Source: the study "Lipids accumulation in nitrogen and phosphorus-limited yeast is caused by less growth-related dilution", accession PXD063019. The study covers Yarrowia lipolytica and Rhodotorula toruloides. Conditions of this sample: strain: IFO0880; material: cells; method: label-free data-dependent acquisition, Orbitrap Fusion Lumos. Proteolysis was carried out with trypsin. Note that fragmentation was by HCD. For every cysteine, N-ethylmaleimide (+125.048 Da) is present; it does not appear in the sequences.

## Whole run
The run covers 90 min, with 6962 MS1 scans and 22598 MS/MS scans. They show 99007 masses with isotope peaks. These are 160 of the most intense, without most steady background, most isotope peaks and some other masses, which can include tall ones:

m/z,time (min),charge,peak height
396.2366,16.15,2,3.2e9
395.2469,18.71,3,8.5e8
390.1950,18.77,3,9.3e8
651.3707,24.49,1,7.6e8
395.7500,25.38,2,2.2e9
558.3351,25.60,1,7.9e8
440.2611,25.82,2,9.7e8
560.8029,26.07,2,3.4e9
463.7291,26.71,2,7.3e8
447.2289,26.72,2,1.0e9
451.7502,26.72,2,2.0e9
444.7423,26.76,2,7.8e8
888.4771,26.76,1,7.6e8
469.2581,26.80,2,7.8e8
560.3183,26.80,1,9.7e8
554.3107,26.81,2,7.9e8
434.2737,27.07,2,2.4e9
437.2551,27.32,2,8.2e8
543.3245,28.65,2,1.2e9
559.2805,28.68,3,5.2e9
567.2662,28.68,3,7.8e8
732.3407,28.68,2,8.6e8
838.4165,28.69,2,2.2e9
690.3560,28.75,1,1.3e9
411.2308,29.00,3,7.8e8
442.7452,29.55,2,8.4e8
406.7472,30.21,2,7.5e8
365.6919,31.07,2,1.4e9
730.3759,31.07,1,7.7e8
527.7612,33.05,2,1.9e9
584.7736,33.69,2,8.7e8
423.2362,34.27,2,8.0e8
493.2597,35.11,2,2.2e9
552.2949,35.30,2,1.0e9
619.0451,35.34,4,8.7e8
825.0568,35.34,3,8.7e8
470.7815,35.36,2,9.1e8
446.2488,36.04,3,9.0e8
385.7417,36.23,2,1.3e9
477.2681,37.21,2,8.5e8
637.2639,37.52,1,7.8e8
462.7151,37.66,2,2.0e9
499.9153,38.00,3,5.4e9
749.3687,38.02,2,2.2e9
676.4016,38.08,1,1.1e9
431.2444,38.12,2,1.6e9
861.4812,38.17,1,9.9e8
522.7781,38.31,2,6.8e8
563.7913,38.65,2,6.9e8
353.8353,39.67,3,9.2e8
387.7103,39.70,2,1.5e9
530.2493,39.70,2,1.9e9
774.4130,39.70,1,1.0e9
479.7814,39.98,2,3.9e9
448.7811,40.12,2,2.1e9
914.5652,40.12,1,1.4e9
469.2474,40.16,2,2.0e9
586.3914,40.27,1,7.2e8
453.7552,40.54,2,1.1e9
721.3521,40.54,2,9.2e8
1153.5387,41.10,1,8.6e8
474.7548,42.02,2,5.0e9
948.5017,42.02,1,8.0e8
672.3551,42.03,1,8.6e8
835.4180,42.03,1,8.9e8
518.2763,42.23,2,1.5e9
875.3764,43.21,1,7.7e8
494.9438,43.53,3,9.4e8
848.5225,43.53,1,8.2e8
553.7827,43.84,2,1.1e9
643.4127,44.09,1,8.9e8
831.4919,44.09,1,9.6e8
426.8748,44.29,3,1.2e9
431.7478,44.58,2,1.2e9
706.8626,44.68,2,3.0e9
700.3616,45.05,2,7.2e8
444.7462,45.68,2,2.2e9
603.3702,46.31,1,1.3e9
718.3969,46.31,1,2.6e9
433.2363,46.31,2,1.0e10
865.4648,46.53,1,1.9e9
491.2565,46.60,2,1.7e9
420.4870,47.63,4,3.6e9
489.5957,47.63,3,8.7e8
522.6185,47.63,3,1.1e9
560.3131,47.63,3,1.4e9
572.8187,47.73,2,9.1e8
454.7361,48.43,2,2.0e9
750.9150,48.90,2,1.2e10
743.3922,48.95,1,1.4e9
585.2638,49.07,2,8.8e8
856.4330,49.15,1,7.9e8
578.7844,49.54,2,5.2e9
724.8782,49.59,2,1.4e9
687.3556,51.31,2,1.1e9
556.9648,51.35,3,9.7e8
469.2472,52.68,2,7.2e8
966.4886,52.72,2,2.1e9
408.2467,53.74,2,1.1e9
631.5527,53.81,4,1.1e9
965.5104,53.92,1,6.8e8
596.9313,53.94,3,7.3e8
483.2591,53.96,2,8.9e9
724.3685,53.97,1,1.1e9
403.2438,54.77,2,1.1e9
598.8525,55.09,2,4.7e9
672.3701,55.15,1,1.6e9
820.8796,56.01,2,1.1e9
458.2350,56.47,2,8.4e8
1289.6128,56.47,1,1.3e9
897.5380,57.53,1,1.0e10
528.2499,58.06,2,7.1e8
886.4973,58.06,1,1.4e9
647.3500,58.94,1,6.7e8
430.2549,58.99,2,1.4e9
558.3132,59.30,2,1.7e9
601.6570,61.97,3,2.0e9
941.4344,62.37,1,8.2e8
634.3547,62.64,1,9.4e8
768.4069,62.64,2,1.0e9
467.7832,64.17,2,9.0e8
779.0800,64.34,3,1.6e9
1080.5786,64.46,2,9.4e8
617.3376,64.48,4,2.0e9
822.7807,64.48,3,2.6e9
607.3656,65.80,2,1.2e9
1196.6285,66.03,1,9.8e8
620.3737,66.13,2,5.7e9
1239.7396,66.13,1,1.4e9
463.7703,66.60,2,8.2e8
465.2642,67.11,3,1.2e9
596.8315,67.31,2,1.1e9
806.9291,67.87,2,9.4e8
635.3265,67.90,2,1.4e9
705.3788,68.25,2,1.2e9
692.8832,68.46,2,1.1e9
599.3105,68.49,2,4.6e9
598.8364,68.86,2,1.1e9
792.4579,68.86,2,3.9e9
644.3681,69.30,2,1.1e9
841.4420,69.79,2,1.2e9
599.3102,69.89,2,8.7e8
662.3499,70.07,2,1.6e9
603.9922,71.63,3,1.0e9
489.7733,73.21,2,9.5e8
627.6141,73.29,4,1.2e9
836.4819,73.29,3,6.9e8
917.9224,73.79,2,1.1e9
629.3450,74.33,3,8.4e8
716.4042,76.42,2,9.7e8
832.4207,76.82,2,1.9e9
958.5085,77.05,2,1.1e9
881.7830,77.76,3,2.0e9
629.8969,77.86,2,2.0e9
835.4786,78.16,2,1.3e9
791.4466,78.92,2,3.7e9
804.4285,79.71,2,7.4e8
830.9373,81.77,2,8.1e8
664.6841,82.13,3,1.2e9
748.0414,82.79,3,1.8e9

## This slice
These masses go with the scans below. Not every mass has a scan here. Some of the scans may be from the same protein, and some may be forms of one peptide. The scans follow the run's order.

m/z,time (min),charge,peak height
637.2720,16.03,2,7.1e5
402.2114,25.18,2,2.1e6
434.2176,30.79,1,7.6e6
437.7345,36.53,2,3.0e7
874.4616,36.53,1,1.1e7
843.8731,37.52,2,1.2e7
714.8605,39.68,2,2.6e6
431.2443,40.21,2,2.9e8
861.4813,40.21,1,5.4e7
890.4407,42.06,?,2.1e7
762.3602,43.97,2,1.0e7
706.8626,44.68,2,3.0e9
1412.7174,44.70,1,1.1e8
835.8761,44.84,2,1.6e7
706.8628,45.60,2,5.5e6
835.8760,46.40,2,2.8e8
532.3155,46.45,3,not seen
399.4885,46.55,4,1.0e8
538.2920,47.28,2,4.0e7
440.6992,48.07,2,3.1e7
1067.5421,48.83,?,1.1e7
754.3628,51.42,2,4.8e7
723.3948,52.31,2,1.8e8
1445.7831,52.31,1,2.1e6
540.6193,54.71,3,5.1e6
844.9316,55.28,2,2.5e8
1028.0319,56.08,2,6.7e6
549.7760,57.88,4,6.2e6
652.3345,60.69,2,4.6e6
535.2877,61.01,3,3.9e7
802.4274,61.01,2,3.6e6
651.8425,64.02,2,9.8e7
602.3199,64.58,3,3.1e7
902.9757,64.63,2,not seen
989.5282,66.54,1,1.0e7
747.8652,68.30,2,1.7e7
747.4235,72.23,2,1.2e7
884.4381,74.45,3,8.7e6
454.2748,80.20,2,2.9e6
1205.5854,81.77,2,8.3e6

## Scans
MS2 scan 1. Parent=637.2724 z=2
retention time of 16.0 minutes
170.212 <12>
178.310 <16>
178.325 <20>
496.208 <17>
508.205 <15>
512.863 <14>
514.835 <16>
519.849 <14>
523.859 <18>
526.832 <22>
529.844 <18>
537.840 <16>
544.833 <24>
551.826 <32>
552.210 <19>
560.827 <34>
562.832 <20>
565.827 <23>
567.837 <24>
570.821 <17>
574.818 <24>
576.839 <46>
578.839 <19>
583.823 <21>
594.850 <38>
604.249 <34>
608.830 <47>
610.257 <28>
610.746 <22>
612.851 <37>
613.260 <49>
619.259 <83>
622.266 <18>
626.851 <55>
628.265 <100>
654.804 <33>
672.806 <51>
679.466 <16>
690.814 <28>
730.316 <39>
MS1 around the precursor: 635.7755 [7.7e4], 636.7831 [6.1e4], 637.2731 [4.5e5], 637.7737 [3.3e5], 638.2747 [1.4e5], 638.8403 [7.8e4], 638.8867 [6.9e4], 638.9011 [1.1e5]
Explained peaks: -
Candidate: unidentified

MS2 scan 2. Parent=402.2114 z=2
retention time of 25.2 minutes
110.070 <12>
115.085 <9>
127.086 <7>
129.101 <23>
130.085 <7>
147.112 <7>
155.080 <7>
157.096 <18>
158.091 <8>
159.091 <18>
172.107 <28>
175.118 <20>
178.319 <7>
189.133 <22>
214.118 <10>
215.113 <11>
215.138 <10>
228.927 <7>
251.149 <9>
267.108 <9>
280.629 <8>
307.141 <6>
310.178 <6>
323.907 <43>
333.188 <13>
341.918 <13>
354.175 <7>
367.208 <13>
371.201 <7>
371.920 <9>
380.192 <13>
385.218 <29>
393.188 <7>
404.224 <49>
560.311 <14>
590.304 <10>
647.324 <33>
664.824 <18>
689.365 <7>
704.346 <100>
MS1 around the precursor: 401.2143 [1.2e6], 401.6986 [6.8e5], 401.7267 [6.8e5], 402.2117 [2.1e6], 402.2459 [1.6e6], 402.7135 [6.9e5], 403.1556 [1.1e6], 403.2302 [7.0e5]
Explained peaks:
mz,ion
129.101,a2
157.096,b2
158.091,y1-NH3
159.091,imm(W)
175.118,y1
214.118,b3
333.188,y3
404.224,y4
590.304,y5
647.324,y6
704.346,y7
Candidate: VGGWAASR [99%]
From: FAD dependent oxidoreductase (AAT19DRAFT_10991, A0A2S9ZYL6)

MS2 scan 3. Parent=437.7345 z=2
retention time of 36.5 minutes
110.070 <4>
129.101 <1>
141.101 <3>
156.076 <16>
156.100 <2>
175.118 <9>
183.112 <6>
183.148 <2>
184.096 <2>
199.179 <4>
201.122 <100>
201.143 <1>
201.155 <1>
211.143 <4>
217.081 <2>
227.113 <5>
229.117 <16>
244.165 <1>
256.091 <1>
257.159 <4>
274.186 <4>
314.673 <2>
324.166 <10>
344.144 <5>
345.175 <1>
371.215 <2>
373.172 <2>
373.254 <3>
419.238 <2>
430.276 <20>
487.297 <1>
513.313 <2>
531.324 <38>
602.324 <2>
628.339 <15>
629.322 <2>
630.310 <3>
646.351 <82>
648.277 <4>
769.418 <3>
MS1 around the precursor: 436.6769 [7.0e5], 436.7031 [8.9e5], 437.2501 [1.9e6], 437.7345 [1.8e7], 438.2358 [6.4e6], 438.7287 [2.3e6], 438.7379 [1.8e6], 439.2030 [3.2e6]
Explained peaks:
mz,ion
175.118,y1
201.122,a2
217.081,internal DT
229.117,b2
257.159,y2-NH3
274.186,y2
314.673,y6-H2O++
344.144,b3
371.215,y7-H2O++
373.172,internal DTGV
373.254,y3
430.276,y4
513.313,y5-H2O
531.324,y5
628.339,y6-H2O
629.322,y6-NH3
646.351,y6
Candidate: DLDTGVVR [99%]
From: FAD dependent oxidoreductase (AAT19DRAFT_10991, A0A2S9ZYL6)

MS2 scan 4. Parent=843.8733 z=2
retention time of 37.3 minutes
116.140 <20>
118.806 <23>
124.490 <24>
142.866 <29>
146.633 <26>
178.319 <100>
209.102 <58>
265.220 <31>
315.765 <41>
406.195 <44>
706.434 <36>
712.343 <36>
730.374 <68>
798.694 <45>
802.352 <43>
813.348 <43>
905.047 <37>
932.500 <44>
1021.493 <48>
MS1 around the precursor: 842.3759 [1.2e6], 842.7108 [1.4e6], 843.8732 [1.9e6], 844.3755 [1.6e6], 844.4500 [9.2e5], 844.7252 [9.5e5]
Explained peaks:
mz,ion
406.195,y4
730.374,y7
1021.493,y9
Candidate: QM[Oxidation]DQFYQPQVGSDK [60%]
From: Amino acid transporter transmembrane domain-containing protein (AAT19DRAFT_13601, A0A2T0AC40), if the peptide is right

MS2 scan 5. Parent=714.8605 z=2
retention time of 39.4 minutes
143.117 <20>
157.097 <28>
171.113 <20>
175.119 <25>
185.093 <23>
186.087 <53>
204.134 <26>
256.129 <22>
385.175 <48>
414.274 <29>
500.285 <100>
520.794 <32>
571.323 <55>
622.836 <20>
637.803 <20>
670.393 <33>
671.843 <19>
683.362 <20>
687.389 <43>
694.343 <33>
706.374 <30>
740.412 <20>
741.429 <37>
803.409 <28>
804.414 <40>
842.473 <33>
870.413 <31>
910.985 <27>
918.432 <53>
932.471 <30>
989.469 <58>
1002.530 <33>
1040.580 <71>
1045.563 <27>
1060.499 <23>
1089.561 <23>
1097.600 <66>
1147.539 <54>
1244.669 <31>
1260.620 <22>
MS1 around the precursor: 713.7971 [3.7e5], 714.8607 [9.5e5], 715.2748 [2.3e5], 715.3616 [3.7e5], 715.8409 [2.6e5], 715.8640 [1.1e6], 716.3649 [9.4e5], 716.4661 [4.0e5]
Explained peaks:
mz,ion
157.097,a2
185.093,b2
204.134,y2
256.129,b3
385.175,b4
414.274,y4
803.409,y8
Candidate: SPAELQGGQM[Oxidation]PIGK [65%]
From: Histone H2A (FGENESH: predicted gene_11.162, A0A061B3Q8), if the peptide is right

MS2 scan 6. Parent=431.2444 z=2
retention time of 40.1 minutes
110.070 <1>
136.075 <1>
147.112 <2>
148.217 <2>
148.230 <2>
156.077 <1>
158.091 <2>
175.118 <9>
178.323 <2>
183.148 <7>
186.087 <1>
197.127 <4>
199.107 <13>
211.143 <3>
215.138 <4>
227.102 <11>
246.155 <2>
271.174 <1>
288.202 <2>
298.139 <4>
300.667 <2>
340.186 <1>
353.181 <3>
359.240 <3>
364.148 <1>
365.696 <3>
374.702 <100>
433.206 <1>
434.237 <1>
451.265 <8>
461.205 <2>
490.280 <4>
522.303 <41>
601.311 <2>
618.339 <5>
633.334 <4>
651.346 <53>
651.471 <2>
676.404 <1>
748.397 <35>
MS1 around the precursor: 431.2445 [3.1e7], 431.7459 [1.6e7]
Explained peaks:
mz,ion
136.075,imm(Y)
158.091,y1-NH3
175.118,y1
183.148,a2
199.107,internal PE-CO
211.143,b2
227.102,internal PE
271.174,y2-NH3
288.202,y2
298.139,internal PEA
340.186,b3
364.148,internal EAY
365.696,y6-H2O++
374.702,y6++
434.237,y3-NH3
451.265,y3
461.205,internal PEAY
522.303,y4
633.334,y5-H2O
651.346,y5
748.397,y6
Candidate: LPEAYIR [99%]
From: LSM complex subunit LSM4 (LSM4, A0A061AND8)

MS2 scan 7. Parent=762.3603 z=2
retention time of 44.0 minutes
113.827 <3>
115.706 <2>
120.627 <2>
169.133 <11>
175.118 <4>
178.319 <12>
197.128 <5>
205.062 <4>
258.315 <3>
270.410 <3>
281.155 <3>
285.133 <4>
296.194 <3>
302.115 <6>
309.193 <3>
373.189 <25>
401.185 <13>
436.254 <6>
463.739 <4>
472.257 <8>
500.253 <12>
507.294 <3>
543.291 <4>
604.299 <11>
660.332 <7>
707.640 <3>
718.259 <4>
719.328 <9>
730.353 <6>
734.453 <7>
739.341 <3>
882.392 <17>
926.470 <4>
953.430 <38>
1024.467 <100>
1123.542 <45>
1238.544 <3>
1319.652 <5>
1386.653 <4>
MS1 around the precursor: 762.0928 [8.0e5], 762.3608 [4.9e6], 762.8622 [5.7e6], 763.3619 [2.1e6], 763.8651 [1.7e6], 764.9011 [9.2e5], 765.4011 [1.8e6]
Explained peaks:
mz,ion
169.133,internal PV-CO
175.118,y1
197.128,internal PV
205.062,b2
296.194,internal PVV
302.115,b3
373.189,a4
401.185,b4
436.254,b5-CH4SO
472.257,a5
500.253,b5
507.294,b6-CH4SO
604.299,y5
660.332,y12++
719.328,y6
882.392,y7
953.430,y8
1024.467,y9
1123.542,y10
1319.652,y12
Candidate: M[Oxidation]GPVVAAYDVENSR [99%]
From: NAD-specific glutamate dehydrogenase (FGENESH: predicted gene_11.148, A0A0K3CRL7)

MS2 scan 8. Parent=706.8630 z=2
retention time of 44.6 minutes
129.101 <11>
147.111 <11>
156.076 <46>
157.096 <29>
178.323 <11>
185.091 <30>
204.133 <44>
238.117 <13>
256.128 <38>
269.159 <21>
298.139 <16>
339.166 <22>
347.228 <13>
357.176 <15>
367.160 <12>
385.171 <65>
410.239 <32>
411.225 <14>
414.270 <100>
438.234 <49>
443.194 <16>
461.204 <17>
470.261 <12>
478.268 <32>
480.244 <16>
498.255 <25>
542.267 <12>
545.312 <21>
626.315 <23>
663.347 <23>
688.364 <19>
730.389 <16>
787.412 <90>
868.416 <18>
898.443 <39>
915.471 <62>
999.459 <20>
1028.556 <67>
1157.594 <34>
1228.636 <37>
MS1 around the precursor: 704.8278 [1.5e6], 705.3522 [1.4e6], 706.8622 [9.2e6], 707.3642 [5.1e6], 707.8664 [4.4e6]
Explained peaks:
mz,ion
129.101,y1-H2O
147.111,y1
157.096,a2
185.091,b2
204.133,y2
238.117,b3-H2O
256.128,b3
298.139,internal PAE
357.176,a4
367.160,b4-H2O
385.171,b4
411.225,internal PAEL
414.270,y4
470.261,a5
480.244,b5-H2O
498.255,b5
545.312,y5
626.315,b6
663.347,y13++
730.389,y7
787.412,y8
868.416,b9
898.443,y9-NH3
915.471,y9
999.459,b10
1028.556,y10
1157.594,y11
1228.636,y12
Candidate: SPAELQGGQMPIGK [99%]
From: Histone H2A (FGENESH: predicted gene_11.162, A0A061B3Q8)

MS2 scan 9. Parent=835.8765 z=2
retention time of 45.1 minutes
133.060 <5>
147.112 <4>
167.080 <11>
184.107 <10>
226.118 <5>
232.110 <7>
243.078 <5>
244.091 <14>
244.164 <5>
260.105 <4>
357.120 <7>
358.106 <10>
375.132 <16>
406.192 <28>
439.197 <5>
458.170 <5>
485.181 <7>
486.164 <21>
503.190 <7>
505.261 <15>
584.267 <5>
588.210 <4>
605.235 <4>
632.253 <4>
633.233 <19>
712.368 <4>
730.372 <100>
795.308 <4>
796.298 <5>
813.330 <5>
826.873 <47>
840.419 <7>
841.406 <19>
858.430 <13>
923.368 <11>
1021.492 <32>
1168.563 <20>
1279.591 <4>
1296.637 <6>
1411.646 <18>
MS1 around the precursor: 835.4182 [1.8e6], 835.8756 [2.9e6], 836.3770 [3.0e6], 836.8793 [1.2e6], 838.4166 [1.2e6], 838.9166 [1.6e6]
Explained peaks:
mz,ion
147.112,y1
226.118,internal QP
232.110,a2
243.078,b2-NH3
244.091,internal DQ
260.105,b2
357.120,b3-H2O
358.106,b3-NH3
375.132,b3
406.192,y4
439.197,internal QFY
485.181,b4-H2O
486.164,b4-NH3
503.190,b4
505.261,y5
584.267,internal PQVGSD
632.253,b5-H2O
633.233,b5-NH3
712.368,y7-H2O
730.372,y7
795.308,b6-H2O
796.298,b6-NH3
826.873,parent-H2O++
840.419,y8-H2O
841.406,y8-NH3
858.430,y8
923.368,b7-H2O
1021.492,y9
1168.563,y10
1279.591,y11-NH3
1411.646,y12
Candidate: QMDQFYQPQVGSDK [99%]
From: Amino acid transporter transmembrane domain-containing protein (AAT19DRAFT_13601, A0A2T0AC40)

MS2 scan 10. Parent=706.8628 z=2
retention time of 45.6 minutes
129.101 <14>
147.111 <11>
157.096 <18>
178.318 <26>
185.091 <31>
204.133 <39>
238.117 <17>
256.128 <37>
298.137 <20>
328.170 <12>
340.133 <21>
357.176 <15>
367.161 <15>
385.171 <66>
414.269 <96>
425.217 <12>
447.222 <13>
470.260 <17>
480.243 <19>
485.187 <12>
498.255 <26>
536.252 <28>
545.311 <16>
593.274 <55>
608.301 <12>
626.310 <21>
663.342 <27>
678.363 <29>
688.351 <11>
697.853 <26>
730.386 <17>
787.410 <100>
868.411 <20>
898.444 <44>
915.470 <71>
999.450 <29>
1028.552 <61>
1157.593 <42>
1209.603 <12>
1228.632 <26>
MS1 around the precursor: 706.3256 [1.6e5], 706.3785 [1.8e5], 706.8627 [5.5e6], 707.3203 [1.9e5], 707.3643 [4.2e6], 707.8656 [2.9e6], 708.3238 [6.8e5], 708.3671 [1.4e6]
The same precursor as scan 8. Shared peaks include scan 8's y5, y7, y8, y9, y10, y11, y12 and y13++.
Explained peaks:
mz,ion
129.101,y1-H2O
147.111,y1
157.096,a2
185.091,b2
204.133,y2
238.117,b3-H2O
256.128,b3
298.137,internal PAE
357.176,a4
367.161,b4-H2O
385.171,b4
414.269,y4
470.260,a5
480.243,b5-H2O
498.255,b5
545.311,y5
608.301,b6-H2O
626.310,b6
663.342,y13++
697.853,parent-H2O++
730.386,y7
787.410,y8
868.411,b9
898.444,y9-NH3
915.470,y9
999.450,b10
1028.552,y10
1157.593,y11
1209.603,b12
1228.632,y12
Candidate: SPAELQGGQMPIGK [99%]
From: Histone H2A (FGENESH: predicted gene_11.162, A0A061B3Q8)

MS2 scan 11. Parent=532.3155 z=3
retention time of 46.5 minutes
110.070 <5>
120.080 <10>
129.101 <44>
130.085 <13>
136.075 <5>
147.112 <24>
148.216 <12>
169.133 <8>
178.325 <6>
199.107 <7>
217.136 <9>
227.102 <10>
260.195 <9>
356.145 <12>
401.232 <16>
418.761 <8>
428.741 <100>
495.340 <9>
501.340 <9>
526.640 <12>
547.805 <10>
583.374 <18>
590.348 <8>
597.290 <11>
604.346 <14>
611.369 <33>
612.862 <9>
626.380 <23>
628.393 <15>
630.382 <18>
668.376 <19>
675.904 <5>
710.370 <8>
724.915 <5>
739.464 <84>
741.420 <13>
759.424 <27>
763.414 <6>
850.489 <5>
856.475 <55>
Explained peaks:
mz,ion
129.101,y1-H2O
130.085,y1-NH3
147.112,y1
199.107,internal PE-CO
217.136,a2
227.102,internal PE
260.195,y2
356.145,internal PEE
401.232,b3
418.761,b7++
428.741,y7++
495.340,internal RPLK
501.340,y4
526.640,parent-NH3+++
547.805,b9++
583.374,a5
597.290,internal PEEIQ
604.346,b10++
611.369,b5
630.382,y5
668.376,b11++
675.904,y11++
710.370,internal PEEIQI
724.915,b12++
739.464,b6
759.424,y6
856.475,y7
Candidate: LMRPLKPEEIQIK [99%]
From: Mitochondrial genome maintenance protein MGM101 (AAT19DRAFT_12508, A0A2T0AGH4)

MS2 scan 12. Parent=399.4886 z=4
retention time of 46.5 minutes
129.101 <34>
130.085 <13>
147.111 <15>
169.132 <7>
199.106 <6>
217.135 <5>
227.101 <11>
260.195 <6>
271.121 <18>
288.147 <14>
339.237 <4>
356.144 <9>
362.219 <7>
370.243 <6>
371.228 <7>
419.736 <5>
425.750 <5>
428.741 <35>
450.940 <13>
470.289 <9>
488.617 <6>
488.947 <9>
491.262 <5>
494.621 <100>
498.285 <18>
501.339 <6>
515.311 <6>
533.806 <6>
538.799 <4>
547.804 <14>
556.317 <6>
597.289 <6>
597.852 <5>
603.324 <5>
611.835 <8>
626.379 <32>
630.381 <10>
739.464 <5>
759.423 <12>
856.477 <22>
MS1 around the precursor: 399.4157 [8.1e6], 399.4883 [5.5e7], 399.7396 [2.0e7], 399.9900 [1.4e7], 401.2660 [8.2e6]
The same neutral mass as scan 11, in a different charge state and at about the same time. The peaks in common include scan 11's b9++, y1, y2, y4, y5, y6, y7 and y7++.
Explained peaks:
mz,ion
129.101,y1-H2O
130.085,y1-NH3
147.111,y1
199.106,internal PE-CO
217.135,a2
227.101,internal PE
260.195,y2
288.147,internal MR
339.237,internal PLK
356.144,internal PEE
370.243,y3-H2O
371.228,y3-NH3
419.736,y7-H2O++
428.741,y7++
450.940,y11+++
470.289,a4
494.621,y12+++
498.285,b4
501.339,y4
538.799,b9-H2O++
547.804,b9++
597.289,internal PEEIQ
597.852,y10++
630.381,y5
739.464,b6
759.423,y6
856.477,y7
Candidate: LMRPLKPEEIQIK [98%]
From: Mitochondrial genome maintenance protein MGM101 (AAT19DRAFT_12508, A0A2T0AGH4)

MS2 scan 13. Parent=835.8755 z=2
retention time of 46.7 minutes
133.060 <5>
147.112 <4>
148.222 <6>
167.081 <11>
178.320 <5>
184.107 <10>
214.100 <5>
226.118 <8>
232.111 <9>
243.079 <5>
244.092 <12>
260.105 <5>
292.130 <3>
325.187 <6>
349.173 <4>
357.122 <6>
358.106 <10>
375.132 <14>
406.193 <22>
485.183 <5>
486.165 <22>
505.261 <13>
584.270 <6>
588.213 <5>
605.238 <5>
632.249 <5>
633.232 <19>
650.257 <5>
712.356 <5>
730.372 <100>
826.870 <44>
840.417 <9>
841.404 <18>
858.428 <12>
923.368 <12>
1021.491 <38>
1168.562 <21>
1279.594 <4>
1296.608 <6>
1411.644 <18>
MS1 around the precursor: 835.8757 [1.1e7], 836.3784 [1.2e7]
Same precursor as scan 9, but 2 min later. Recurring here: scan 9's y1, y4, y5, y7, y8, y9, y10 and y12.
Explained peaks:
mz,ion
147.112,y1
226.118,internal QP
232.111,a2
243.079,b2-NH3
244.092,internal DQ
260.105,b2
292.130,internal YQ
325.187,internal PQV
349.173,y3
357.122,b3-H2O
358.106,b3-NH3
375.132,b3
406.193,y4
485.183,b4-H2O
486.165,b4-NH3
505.261,y5
632.249,b5-H2O
633.232,b5-NH3
650.257,b5
712.356,y7-H2O
730.372,y7
826.870,parent-H2O++
840.417,y8-H2O
841.404,y8-NH3
858.428,y8
923.368,b7-H2O
1021.491,y9
1168.562,y10
1279.594,y11-NH3
1296.608,y11
1411.644,y12
Candidate: QMDQFYQPQVGSDK [99%]
From: Amino acid transporter transmembrane domain-containing protein (AAT19DRAFT_13601, A0A2T0AC40)

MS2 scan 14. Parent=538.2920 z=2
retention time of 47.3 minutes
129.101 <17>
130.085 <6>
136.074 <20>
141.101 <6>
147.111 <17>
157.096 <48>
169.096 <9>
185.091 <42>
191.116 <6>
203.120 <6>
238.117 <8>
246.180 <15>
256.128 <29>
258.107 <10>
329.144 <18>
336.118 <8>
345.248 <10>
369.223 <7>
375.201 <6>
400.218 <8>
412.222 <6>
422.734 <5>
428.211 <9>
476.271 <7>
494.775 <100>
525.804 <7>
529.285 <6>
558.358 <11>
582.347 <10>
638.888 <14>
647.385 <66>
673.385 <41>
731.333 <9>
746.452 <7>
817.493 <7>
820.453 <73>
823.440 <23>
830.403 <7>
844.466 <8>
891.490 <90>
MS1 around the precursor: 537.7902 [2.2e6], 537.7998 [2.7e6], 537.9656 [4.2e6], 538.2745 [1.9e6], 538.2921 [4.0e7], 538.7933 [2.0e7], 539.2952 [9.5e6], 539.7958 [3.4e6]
Explained peaks:
mz,ion
129.101,y1-H2O
130.085,y1-NH3
141.101,internal PA-CO
147.111,y1
157.096,a2
169.096,internal PA
185.091,b2
238.117,b3-H2O
246.180,y2
256.128,b3
329.144,internal DNV
345.248,y3
428.211,internal DNVV
494.775,y9++
529.285,parent-H2O++
558.358,y5
673.385,y6
731.333,b7
820.453,y7
830.403,b8
891.490,y8
Candidate: SPAFDNVVVK [99%]
From: phosphoserine transaminase (FGENESH: predicted gene_7.280, A0A0K3CE89)

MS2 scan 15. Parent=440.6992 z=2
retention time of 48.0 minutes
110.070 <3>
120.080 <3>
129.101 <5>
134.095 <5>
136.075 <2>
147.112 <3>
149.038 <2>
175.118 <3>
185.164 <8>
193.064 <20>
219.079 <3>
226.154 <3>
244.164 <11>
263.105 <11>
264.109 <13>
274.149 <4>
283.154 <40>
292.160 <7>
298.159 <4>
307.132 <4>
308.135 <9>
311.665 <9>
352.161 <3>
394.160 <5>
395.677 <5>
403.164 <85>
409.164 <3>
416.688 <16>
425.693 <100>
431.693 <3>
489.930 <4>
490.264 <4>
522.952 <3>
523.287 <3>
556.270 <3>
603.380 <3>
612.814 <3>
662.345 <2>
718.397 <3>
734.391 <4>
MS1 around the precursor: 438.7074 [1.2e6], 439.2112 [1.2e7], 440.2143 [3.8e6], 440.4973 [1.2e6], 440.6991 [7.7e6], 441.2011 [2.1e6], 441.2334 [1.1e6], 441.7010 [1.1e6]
Explained peaks: -
Candidate: unassigned

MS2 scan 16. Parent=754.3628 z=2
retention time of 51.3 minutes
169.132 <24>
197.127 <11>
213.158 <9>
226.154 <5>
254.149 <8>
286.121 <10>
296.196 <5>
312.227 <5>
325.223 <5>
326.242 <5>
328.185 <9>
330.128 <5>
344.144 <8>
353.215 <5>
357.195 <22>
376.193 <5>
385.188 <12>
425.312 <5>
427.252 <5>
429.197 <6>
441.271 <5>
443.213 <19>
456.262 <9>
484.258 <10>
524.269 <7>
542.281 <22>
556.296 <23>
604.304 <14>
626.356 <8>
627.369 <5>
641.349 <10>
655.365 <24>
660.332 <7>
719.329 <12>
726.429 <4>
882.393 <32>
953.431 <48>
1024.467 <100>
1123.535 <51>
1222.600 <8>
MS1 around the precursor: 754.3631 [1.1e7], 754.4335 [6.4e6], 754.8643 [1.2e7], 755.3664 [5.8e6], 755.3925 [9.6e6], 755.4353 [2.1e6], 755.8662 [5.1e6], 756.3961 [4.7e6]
Against scan 7, this peptide measures about 16.00 Da lighter. Recurring here: scan 7's y5, y6, y7, y8, y9, y10 and y12++. Moved by the same mass: scan 7's b3 to 286.121, b4 to 385.188, b5 to 484.258.
Explained peaks:
mz,ion
169.132,internal PV-CO
197.127,internal PV
254.149,internal GPV
286.121,b3
296.196,internal PVV
344.144,internal DVE
353.215,internal GPVV
357.195,a4
376.193,y3
385.188,b4
456.262,a5
484.258,b5
604.304,y5
660.332,y12++
719.329,y6
882.393,y7
953.431,y8
1024.467,y9
1123.535,y10
1222.600,y11
Candidate: MGPVVAAYDVENSR [99%]
From: NAD-specific glutamate dehydrogenase (FGENESH: predicted gene_11.148, A0A0K3CRL7)

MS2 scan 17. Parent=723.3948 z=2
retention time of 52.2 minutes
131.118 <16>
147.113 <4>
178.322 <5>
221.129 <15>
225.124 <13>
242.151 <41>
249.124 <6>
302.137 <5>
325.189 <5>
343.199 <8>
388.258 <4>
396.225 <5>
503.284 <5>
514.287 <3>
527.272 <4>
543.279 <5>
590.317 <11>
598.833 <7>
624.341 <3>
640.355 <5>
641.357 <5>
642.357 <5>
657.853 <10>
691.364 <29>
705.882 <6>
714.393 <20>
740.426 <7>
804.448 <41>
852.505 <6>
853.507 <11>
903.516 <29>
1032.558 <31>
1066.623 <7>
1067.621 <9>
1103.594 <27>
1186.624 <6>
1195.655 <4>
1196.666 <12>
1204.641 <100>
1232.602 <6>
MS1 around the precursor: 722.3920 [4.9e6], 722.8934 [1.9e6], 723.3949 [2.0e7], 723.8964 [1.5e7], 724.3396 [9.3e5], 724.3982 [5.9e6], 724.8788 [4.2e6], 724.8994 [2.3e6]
Explained peaks:
mz,ion
147.113,y1
225.124,b2-NH3
242.151,b2
302.137,internal TAE
325.189,b3-H2O
343.199,b3
388.258,y3
396.225,b4-H2O
503.284,y4
543.279,b5
590.317,y5
624.341,b6-H2O
657.853,y12-H2O++
691.364,y6
714.393,parent-H2O++
804.448,y7
903.516,y8
1032.558,y9
1103.594,y10
1186.624,y11-H2O
1204.641,y11
Candidate: LQTAEVLTSDQLK [99%]
From: NAD-specific glutamate dehydrogenase (FGENESH: predicted gene_11.148, A0A0K3CRL7)

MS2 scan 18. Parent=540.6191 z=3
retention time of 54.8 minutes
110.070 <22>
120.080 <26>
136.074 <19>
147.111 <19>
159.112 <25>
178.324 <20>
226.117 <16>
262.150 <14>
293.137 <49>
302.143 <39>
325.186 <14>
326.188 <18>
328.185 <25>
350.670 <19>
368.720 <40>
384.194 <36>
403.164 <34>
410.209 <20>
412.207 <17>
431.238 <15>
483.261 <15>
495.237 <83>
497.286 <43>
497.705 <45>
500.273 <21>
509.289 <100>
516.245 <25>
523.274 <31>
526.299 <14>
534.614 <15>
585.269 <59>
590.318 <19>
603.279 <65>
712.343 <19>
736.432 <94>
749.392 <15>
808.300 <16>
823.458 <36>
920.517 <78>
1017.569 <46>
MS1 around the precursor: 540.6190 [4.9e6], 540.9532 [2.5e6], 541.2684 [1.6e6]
Explained peaks:
mz,ion
110.070,imm(H)
147.111,y1
368.720,y6++
403.164,b4
509.289,y9++
516.245,b5
526.299,y4
534.614,parent-H2O+++
585.269,b6-H2O
603.279,b6
736.432,y6
823.458,y7
920.517,y8
1017.569,y9
Candidate: PSAM[Oxidation]LSPPSPLEHLK [99%]
From: NAD-specific glutamate dehydrogenase (FGENESH: predicted gene_11.148, A0A0K3CRL7)

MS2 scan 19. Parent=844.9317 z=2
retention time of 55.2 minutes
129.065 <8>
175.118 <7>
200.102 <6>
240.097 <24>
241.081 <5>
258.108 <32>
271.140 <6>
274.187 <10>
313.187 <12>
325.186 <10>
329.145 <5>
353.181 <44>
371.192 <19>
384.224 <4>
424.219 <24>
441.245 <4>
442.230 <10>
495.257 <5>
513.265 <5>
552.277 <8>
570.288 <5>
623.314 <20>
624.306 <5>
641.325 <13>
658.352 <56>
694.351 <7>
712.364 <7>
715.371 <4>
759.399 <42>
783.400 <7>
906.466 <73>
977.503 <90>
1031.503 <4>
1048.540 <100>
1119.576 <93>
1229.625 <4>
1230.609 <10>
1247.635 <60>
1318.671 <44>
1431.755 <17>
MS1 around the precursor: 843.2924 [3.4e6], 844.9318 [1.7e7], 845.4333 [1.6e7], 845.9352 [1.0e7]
Explained peaks:
mz,ion
175.118,y1
200.102,internal AQ
240.097,b2-H2O
241.081,b2-NH3
258.108,b2
271.140,internal AQA
274.187,y2
313.187,internal QLA
353.181,b3-H2O
371.192,b3
384.224,internal LAQA
424.219,b4-H2O
441.245,internal QLAQ
442.230,b4
552.277,b5-H2O
570.288,b5
623.314,b6-H2O
641.325,b6
658.352,y6
694.351,b7-H2O
712.364,b7
759.399,y7
783.400,b8
906.466,y8
977.503,y9
1048.540,y10
1119.576,y11
1229.625,y12-H2O
1230.609,y12-NH3
1247.635,y12
1318.671,y13
1431.755,y14
Candidate: EQLAQAAAFTPASEVR [99%]
From: BY PROTMAP: gi|472584191|gb|EMS21797.1| RNA-binding protein [Rhodosporidium toruloides NP11] (FGENESH: predicted gene_10.115, A0A0K3CL48)

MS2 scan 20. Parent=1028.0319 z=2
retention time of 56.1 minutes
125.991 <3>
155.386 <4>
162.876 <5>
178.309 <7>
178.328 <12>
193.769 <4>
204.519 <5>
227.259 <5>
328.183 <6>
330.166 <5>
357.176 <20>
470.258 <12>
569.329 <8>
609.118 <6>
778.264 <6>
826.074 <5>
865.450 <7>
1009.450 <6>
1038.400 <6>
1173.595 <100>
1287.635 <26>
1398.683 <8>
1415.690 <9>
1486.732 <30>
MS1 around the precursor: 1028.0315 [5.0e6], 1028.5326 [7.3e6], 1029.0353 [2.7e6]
Explained peaks:
mz,ion
328.183,internal DLV
330.166,internal SEI
357.176,b3
470.258,b4
569.329,b5
1173.595,y11
1287.635,y12
1398.683,y13-NH3
1415.690,y13
1486.732,y14
Candidate: LQDLVAQNPPSEIESSTVK [90%]
From: Uncharacterized protein (FGENESH: predicted gene_1.297, A0A0K3CBC0)

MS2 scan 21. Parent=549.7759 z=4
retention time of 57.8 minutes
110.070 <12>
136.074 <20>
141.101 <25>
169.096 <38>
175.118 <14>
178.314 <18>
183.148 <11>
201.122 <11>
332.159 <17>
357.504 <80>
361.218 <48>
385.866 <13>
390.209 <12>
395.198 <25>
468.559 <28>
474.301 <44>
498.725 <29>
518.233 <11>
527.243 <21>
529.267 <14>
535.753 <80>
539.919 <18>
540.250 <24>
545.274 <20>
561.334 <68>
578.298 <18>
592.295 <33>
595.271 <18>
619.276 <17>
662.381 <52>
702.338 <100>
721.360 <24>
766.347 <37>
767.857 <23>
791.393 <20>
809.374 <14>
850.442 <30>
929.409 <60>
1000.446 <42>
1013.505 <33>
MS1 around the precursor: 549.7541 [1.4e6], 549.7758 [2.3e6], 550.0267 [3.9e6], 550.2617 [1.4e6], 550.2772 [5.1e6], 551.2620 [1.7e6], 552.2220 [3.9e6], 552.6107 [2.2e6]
Explained peaks:
mz,ion
110.070,imm(H)
136.074,imm(Y)
141.101,a2
169.096,b2
175.118,y1
201.122,internal SL
357.504,b11+++
361.218,y3
395.198,b12+++
468.559,b14+++
474.301,y4
535.753,b11++
545.274,parent-H2O++++
561.334,y5
592.295,b12++
662.381,y6
702.338,b14++
721.360,b8
767.857,b15++
809.374,b16-H2O++
850.442,y8
1013.505,y9
Candidate: PASTHGGIPHDIYGMTSLSVR [99%]
From: NAD-specific glutamate dehydrogenase (FGENESH: predicted gene_11.148, A0A0K3CRL7)

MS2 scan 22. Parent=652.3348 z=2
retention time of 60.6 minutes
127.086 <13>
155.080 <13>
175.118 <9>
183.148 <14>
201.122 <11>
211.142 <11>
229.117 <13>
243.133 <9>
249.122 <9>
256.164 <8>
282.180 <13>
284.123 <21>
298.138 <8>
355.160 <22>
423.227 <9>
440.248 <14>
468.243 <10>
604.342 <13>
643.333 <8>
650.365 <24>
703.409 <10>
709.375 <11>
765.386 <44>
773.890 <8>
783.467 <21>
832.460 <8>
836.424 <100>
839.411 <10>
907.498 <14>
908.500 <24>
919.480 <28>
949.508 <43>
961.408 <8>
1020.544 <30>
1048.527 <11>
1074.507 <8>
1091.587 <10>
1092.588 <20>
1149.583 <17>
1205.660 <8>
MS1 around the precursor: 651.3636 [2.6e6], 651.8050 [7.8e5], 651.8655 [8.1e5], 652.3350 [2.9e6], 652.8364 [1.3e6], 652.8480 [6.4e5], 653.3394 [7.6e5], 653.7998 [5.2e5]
Explained peaks:
mz,ion
127.086,a2
155.080,b2
175.118,y1
249.122,internal FT
256.164,internal ALA
284.123,b3
298.138,internal PEA
355.160,b4
440.248,a5
468.243,b5
643.333,parent-H2O++
650.365,y5
765.386,y6
836.424,y7
949.508,y8
1020.544,y9
1149.583,y10
Candidate: GPEALAN[Deamidated]NLFTR [95%]
From: Mitochondrial genome maintenance protein MGM101 (AAT19DRAFT_12508, A0A2T0AGH4)

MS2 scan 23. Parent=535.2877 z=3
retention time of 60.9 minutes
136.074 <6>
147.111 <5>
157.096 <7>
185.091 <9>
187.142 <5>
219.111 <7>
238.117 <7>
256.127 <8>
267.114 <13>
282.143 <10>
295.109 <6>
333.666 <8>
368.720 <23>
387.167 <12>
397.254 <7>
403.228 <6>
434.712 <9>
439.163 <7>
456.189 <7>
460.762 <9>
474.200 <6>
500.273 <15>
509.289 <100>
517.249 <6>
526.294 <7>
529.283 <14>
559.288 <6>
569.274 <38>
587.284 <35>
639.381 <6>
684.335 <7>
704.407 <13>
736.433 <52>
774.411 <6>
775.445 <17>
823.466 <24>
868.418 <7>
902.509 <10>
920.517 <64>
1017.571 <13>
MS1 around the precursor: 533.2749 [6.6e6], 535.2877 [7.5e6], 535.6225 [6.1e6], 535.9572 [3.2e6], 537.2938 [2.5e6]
Relative to scan 18, this peptide measures about 15.99 Da lighter. Shared peaks include scan 18's y1, y4, y6, y6++, y7, y8, y9 and y9++. Shifted by that mass: scan 18's b4 to 387.167, b6 to 587.284.
Explained peaks:
mz,ion
147.111,y1
157.096,a2
185.091,b2
238.117,b3-H2O
256.127,b3
282.143,internal SPP
368.720,y6++
387.167,b4
397.254,y3
403.228,y7-H2O++
460.762,y8++
509.289,y9++
526.294,y4
529.283,parent-H2O+++
559.288,a6
569.274,b6-H2O
587.284,b6
639.381,y5
684.335,b7
736.433,y6
823.466,y7
868.418,b9
902.509,y8-H2O
920.517,y8
1017.571,y9
Candidate: PSAMLSPPSPLEHLK [95%]
From: NAD-specific glutamate dehydrogenase (FGENESH: predicted gene_11.148, A0A0K3CRL7)

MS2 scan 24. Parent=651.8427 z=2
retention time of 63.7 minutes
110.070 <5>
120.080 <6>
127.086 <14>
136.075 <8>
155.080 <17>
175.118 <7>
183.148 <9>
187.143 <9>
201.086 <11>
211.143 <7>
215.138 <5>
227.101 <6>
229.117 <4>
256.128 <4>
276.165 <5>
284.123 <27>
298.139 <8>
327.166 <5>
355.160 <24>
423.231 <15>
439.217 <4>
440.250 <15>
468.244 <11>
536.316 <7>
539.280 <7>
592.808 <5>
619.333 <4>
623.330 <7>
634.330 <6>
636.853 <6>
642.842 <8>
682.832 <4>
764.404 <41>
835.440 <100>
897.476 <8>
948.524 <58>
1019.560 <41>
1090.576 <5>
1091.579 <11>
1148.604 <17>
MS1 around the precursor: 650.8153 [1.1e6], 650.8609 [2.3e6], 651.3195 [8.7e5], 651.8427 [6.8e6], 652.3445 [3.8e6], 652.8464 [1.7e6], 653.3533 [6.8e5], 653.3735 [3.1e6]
Against scan 22, the neutral mass is about 0.98 Da lighter. The peaks in common include scan 22's b2, b3, b4, b5 and y1. Moved by the same mass: scan 22's y6 to 764.404, y7 to 835.440, y8 to 948.524, y9 to 1019.560, y10 to 1148.604.
Explained peaks:
mz,ion
120.080,imm(F)
127.086,a2
155.080,b2
175.118,y1
201.086,internal EA
227.101,internal PE
256.128,a3
276.165,y2
284.123,b3
298.139,internal PEA
327.166,a4
355.160,b4
423.231,y3
440.250,a5
468.244,b5
536.316,y4
539.280,b6
623.330,y11++
642.842,parent-H2O++
764.404,y6
835.440,y7
948.524,y8
1019.560,y9
1148.604,y10
Candidate: GPEALANNLFTR [99%]
From: Mitochondrial genome maintenance protein MGM101 (AAT19DRAFT_12508, A0A2T0AGH4)

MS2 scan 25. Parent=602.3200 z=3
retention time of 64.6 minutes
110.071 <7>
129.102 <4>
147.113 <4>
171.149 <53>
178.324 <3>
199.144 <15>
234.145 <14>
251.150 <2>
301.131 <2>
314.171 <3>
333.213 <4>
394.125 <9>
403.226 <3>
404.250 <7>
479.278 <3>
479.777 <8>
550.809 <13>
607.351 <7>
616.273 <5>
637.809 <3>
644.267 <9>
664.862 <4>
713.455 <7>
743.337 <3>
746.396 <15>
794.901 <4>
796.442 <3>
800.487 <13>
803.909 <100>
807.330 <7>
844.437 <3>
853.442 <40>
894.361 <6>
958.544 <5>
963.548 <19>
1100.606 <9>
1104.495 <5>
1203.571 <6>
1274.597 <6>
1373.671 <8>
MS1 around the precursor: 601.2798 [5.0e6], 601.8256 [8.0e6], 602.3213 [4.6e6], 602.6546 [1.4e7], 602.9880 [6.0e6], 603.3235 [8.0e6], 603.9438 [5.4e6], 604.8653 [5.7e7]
Explained peaks:
mz,ion
110.071,imm(H)
129.102,y1-H2O
147.113,y1
171.149,a2
199.144,b2
234.145,y2
251.150,internal LH
301.131,internal HY
314.171,b3
333.213,y3
394.125,internal DYD
404.250,y4
550.809,y10++
607.351,y11++
664.862,y12++
713.455,y7
746.396,y13++
794.901,y14-H2O++
800.487,y8
803.909,y14++
844.437,y15-H2O++
853.442,y15++
963.548,y9
1100.606,y10
Candidate: VVDYDLHYSPLVAVSK [99%]
From: BY PROTMAP: gi|472581890|gb|EMS19598.1| putative glycosyltransferase family 49 protein [Rhodosporidium toruloides NP11] gi|647394936|emb|CDR36171.1| RHTO0S01e15786g1_1 [Rhodosporidium toruloides] (FGENESH: predicted gene_1.724, A0A0K3C7Q7)

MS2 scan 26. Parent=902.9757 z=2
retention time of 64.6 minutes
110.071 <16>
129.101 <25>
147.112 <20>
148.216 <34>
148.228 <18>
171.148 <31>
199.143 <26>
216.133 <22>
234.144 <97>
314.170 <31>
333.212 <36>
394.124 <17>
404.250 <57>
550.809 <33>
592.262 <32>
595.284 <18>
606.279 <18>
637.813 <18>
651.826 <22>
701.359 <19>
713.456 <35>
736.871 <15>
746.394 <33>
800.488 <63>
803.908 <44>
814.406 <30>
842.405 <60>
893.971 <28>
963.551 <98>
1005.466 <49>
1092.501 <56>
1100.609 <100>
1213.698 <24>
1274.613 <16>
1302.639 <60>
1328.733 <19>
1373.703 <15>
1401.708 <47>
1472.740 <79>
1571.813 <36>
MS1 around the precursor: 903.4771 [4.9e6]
The same neutral mass as scan 25, at another charge and at about the same time. Recurring here: that scan's y4, y7, y8, y9, y10, y10++, y13++ and y14++.
Explained peaks:
mz,ion
110.071,imm(H)
129.101,y1-H2O
147.112,y1
171.148,a2
199.143,b2
216.133,y2-H2O
234.144,y2
314.170,b3
333.212,y3
394.124,internal DYD
404.250,y4
550.809,y10++
592.262,b5
595.284,b10++
651.826,b11++
701.359,b12++
713.456,y7
736.871,b13++
746.394,y13++
800.488,y8
803.908,y14++
814.406,a7
842.405,b7
893.971,parent-H2O++
963.551,y9
1005.466,b8
1092.501,b9
1100.609,y10
1213.698,y11
1302.639,b11
1328.733,y12
1373.703,a12
1401.708,b12
1472.740,b13
1571.813,b14
Candidate: VVDYDLHYSPLVAVSK [99%]
From: BY PROTMAP: gi|472581890|gb|EMS19598.1| putative glycosyltransferase family 49 protein [Rhodosporidium toruloides NP11] gi|647394936|emb|CDR36171.1| RHTO0S01e15786g1_1 [Rhodosporidium toruloides] (FGENESH: predicted gene_1.724, A0A0K3C7Q7)

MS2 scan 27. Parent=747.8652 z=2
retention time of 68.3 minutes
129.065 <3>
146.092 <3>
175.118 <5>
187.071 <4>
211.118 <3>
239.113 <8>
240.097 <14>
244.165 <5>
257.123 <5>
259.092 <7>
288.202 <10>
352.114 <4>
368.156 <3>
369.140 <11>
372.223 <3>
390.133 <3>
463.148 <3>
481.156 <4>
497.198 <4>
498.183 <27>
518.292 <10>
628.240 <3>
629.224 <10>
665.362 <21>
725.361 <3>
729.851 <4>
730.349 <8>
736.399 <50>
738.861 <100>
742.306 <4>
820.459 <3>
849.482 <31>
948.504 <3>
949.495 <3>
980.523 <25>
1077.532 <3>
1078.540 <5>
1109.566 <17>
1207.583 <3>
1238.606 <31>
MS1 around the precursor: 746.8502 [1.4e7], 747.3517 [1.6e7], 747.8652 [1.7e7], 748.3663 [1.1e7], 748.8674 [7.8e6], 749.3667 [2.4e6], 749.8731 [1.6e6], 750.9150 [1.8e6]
Explained peaks:
mz,ion
175.118,y1
239.113,b2-H2O
240.097,b2-NH3
257.123,b2
259.092,internal EE
288.202,y2
368.156,b3-H2O
369.140,b3-NH3
390.133,internal EEM
497.198,b4-H2O
498.183,b4-NH3
518.292,y4
628.240,b5-H2O
629.224,b5-NH3
665.362,y5
736.399,y6
738.861,parent-H2O++
742.306,b6-NH3
849.482,y7
980.523,y8
1109.566,y9
1238.606,y10
Candidate: QQEEMIAFTELR [99%]
From: BY PROTMAP: gi|342319585|gb|EGU11532.1| putative Chromatin remodeling complex subunit Arp5 [Rhodotorula glutinis ATCC 204091] (FGENESH: predicted gene_6.52, A0A0K3CC32)

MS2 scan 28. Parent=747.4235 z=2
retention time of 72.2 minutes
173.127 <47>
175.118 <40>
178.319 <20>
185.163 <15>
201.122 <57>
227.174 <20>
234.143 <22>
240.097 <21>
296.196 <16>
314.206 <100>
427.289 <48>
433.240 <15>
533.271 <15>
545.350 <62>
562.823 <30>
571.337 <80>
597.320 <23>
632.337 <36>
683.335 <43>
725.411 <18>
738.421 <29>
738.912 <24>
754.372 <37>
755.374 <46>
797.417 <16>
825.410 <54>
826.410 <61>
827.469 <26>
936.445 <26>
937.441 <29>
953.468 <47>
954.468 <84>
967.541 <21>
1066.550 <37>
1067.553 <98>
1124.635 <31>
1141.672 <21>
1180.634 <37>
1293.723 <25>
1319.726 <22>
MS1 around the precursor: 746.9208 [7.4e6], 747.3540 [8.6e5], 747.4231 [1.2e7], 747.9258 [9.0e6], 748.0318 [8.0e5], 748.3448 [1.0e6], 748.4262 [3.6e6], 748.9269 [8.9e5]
Explained peaks:
mz,ion
173.127,a2
201.122,b2
234.143,y2
296.196,b3-H2O
314.206,b3
427.289,b4
433.240,y4
683.335,y6
754.372,y7
755.374,y7 M+1
825.410,y8
826.410,y8 M+1
936.445,y9-NH3
937.441,y9-NH3 M+1
953.468,y9
954.468,y9 M+1
1066.550,y10
1067.553,y10 M+1
Candidate: SILLLQAASYAQSK picked at isotope +1 [90%]
From: Small ribosomal subunit protein mS29 (AAT19DRAFT_16410, A0A2T0A3E7)

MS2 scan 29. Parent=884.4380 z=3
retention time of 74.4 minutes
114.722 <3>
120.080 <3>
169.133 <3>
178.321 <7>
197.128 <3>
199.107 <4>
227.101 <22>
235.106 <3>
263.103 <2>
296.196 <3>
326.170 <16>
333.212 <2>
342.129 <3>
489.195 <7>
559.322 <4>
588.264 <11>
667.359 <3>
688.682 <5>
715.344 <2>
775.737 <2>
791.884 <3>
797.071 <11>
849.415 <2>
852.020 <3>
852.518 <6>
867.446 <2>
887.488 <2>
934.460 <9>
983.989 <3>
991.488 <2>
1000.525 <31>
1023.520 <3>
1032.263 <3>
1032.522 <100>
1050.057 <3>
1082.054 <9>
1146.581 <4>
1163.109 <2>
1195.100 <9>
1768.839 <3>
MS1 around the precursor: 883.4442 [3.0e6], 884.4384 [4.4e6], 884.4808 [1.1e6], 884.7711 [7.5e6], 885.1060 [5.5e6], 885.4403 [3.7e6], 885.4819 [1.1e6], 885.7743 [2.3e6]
Explained peaks:
mz,ion
120.080,imm(F)
169.133,internal VP-CO
197.128,internal VP
199.107,internal PE-CO
227.101,internal PE
235.106,a2
263.103,b2
296.196,internal VPV
326.170,internal PEV
333.212,y3
342.129,internal DPE
489.195,b4
588.264,b5
791.884,y14++
797.071,y22+++
849.415,y15++
887.488,y8
934.460,y17++
983.989,y18++
1000.525,y19-CH4SO++
1023.520,y19-H2O++
1032.522,y19++
1050.057,y20-CH4SO++
1082.054,y20++
1146.581,y21++
1163.109,y22-CH4SO++
1195.100,y22++
1768.839,y16
Candidate: FDPEVPVVADM[Oxidation]SSNFLSRPVDVSK [90%]
From: phosphoserine transaminase (FGENESH: predicted gene_7.280, A0A0K3CE89)

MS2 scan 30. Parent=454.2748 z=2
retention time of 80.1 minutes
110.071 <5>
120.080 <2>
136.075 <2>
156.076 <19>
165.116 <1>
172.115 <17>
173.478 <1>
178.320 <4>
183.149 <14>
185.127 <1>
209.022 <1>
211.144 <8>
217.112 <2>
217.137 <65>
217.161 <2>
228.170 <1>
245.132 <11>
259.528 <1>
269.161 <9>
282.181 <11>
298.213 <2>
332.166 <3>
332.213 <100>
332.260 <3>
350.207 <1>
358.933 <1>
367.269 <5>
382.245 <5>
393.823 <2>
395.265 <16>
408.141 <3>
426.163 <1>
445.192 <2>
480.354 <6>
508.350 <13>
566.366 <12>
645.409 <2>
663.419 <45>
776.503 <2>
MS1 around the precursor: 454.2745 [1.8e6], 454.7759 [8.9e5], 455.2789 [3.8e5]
Explained peaks:
mz,ion
110.071,imm(H)
156.076,y1
183.149,internal LP-CO
185.127,internal LA
211.144,internal LP
217.137,a2
245.132,b2
269.161,y2
282.181,internal PLA
298.213,internal LAL
332.213,y6++
382.245,y3
395.265,internal LPLA
508.350,internal PLALL
566.366,y5
663.419,y6
776.503,y7
Candidate: MLPLALLH [99%]
From: LSM complex subunit LSM4 (LSM4, A0A061AND8)

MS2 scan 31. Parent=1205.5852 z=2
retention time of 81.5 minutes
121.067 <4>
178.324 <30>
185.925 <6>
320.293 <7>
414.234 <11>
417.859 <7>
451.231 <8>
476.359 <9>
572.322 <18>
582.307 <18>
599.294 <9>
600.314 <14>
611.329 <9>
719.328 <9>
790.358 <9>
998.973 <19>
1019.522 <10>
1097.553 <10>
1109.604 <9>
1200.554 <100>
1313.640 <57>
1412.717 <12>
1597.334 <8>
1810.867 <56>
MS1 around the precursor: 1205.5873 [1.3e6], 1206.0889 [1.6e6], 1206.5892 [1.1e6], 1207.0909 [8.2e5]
Explained peaks:
mz,ion
414.234,b4
572.322,a5
582.307,b5-H2O
600.314,b5
719.328,y6
790.358,y7
998.973,y17++
1097.553,b9
1200.554,y11
1313.640,y12
1412.717,y13
1810.867,y16
Candidate: LAQTWPDWVLPNAQANDDVEK [90%]
From: BY PROTMAP: gi|472584191|gb|EMS21797.1| RNA-binding protein [Rhodosporidium toruloides NP11] (FGENESH: predicted gene_10.115, A0A0K3CL48)

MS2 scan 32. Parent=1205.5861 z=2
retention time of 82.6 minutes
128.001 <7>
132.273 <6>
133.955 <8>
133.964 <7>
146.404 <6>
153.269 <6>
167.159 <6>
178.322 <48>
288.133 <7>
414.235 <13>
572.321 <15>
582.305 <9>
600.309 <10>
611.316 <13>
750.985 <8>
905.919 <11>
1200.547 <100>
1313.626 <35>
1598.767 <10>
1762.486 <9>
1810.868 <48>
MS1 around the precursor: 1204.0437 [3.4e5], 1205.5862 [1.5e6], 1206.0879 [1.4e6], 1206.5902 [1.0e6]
The same precursor as scan 31. Shared peaks include scan 31's b4, b5, y11, y12 and y16.
Explained peaks:
mz,ion
288.133,internal TW
414.235,b4
582.305,b5-H2O
600.309,b5
611.316,internal PDWVL
905.919,y16++
1200.547,y11
1313.626,y12
1598.767,y14
1810.868,y16
Candidate: LAQTWPDWVLPNAQANDDVEK [90%]
From: BY PROTMAP: gi|472584191|gb|EMS21797.1| RNA-binding protein [Rhodosporidium toruloides NP11] (FGENESH: predicted gene_10.115, A0A0K3CL48)

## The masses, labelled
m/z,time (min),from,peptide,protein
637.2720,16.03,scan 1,unknown,-
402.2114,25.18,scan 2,VGGWAASR,FAD dependent oxidoreductase (A0A2S9ZYL6)
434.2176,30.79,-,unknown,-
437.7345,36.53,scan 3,DLDTGVVR,FAD dependent oxidoreductase (A0A2S9ZYL6)
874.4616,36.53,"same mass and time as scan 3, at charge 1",DLDTGVVR,FAD dependent oxidoreductase (A0A2S9ZYL6)
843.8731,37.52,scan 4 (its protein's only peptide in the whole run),QM[Oxidation]DQFYQPQVGSDK (uncertain),"Amino acid transporter transmembrane domain-containing protein (A0A2T0AC40), if the peptide is right (rests on one peptide)"
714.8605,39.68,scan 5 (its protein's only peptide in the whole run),SPAELQGGQM[Oxidation]PIGK (uncertain),"Histone H2A (A0A061B3Q8), if the peptide is right (rests on one peptide)"
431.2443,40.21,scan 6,LPEAYIR,LSM4
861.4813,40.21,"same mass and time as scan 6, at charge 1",LPEAYIR,LSM4
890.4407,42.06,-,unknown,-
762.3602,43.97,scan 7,M[Oxidation]GPVVAAYDVENSR,NAD-specific glutamate dehydrogenase (A0A0K3CRL7)
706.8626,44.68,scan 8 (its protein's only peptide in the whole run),SPAELQGGQMPIGK,Histone H2A (A0A061B3Q8) (rests on one peptide)
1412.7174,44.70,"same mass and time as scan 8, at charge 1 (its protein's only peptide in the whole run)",SPAELQGGQMPIGK,Histone H2A (A0A061B3Q8) (rests on one peptide)
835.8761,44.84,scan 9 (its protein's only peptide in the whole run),QMDQFYQPQVGSDK,Amino acid transporter transmembrane domain-containing protein (A0A2T0AC40) (rests on one peptide)
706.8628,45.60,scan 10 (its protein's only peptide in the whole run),SPAELQGGQMPIGK,Histone H2A (A0A061B3Q8) (rests on one peptide)
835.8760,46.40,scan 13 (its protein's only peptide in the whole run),QMDQFYQPQVGSDK,Amino acid transporter transmembrane domain-containing protein (A0A2T0AC40) (rests on one peptide)
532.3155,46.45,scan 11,LMRPLKPEEIQIK,Mitochondrial genome maintenance protein MGM101 (A0A2T0AGH4)
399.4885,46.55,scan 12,LMRPLKPEEIQIK,Mitochondrial genome maintenance protein MGM101 (A0A2T0AGH4)
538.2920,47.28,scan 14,SPAFDNVVVK,phosphoserine transaminase (A0A0K3CE89)
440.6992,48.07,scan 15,unknown,-
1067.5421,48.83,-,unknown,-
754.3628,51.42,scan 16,MGPVVAAYDVENSR,NAD-specific glutamate dehydrogenase (A0A0K3CRL7)
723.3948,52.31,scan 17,LQTAEVLTSDQLK,NAD-specific glutamate dehydrogenase (A0A0K3CRL7)
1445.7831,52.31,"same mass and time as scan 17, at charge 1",LQTAEVLTSDQLK,NAD-specific glutamate dehydrogenase (A0A0K3CRL7)
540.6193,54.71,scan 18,PSAM[Oxidation]LSPPSPLEHLK,NAD-specific glutamate dehydrogenase (A0A0K3CRL7)
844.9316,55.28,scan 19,EQLAQAAAFTPASEVR,BY PROTMAP: gi|472584191|gb|EMS21797.1| RNA-binding protein [Rhodosporidium toruloides NP11] (A0A0K3CL48)
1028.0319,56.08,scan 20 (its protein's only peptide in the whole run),LQDLVAQNPPSEIESSTVK,Uncharacterized protein (A0A0K3CBC0) (rests on one peptide)
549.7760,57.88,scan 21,PASTHGGIPHDIYGMTSLSVR,NAD-specific glutamate dehydrogenase (A0A0K3CRL7)
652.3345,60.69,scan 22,GPEALAN[Deamidated]NLFTR,Mitochondrial genome maintenance protein MGM101 (A0A2T0AGH4)
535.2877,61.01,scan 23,PSAMLSPPSPLEHLK,NAD-specific glutamate dehydrogenase (A0A0K3CRL7)
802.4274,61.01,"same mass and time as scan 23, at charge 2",PSAMLSPPSPLEHLK,NAD-specific glutamate dehydrogenase (A0A0K3CRL7)
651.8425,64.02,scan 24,GPEALANNLFTR,Mitochondrial genome maintenance protein MGM101 (A0A2T0AGH4)
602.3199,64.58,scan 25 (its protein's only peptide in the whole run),VVDYDLHYSPLVAVSK,BY PROTMAP: gi|472581890|gb|EMS19598.1| putative glycosyltransferase family 49 protein [Rhodosporidium toruloides NP11] gi|647394936|emb|CDR36171.1| RHTO0S01e15786g1_1 [Rhodosporidium toruloides] (A0A0K3C7Q7) (rests on one peptide)
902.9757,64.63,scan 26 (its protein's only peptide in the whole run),VVDYDLHYSPLVAVSK,BY PROTMAP: gi|472581890|gb|EMS19598.1| putative glycosyltransferase family 49 protein [Rhodosporidium toruloides NP11] gi|647394936|emb|CDR36171.1| RHTO0S01e15786g1_1 [Rhodosporidium toruloides] (A0A0K3C7Q7) (rests on one peptide)
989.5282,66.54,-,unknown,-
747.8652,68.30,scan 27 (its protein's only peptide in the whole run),QQEEMIAFTELR,BY PROTMAP: gi|342319585|gb|EGU11532.1| putative Chromatin remodeling complex subunit Arp5 [Rhodotorula glutinis ATCC 204091] (A0A0K3CC32) (rests on one peptide)
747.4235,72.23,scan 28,SILLLQAASYAQSK picked at isotope +1,Small ribosomal subunit protein mS29 (A0A2T0A3E7)
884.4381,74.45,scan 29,FDPEVPVVADM[Oxidation]SSNFLSRPVDVSK,phosphoserine transaminase (A0A0K3CE89)
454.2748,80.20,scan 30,MLPLALLH,LSM4
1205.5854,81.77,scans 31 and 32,LAQTWPDWVLPNAQANDDVEK,BY PROTMAP: gi|472584191|gb|EMS21797.1| RNA-binding protein [Rhodosporidium toruloides NP11] (A0A0K3CL48)

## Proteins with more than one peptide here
- Scans 2 and 3: 2 peptides of FAD dependent oxidoreductase (AAT19DRAFT_10991, A0A2S9ZYL6). These scans cover residues 144-151 and 433-440 of its 454 residues.
- Scans 6 and 30: 2 peptides of LSM complex subunit LSM4 (LSM4, A0A061AND8). These scans cover residues 1-8 and 56-62 of its 144 residues.
- Scans 7, 16, 17, 18, 21 and 23: 4 peptides of NAD-specific glutamate dehydrogenase (FGENESH: predicted gene_11.148, A0A0K3CRL7). These scans cover residues 2-16, 254-267, 454-466 and 674-694 of its 1043 residues.
- Scans 11, 12, 22 and 24: 2 peptides of Mitochondrial genome maintenance protein MGM101 (AAT19DRAFT_12508, A0A2T0AGH4). These scans cover residues 162-174 and 205-216 of its 311 residues.
- Scans 14 and 29: 2 peptides of phosphoserine transaminase (FGENESH: predicted gene_7.280, A0A0K3CE89). These scans cover residues 54-63 and 204-227 of its 420 residues.
- Scans 19, 31 and 32: 2 peptides of BY PROTMAP: gi|472584191|gb|EMS21797.1| RNA-binding protein [Rhodosporidium toruloides NP11] (FGENESH: predicted gene_10.115, A0A0K3CL48). These scans cover residues 267-282 and 780-800 of its 939 residues.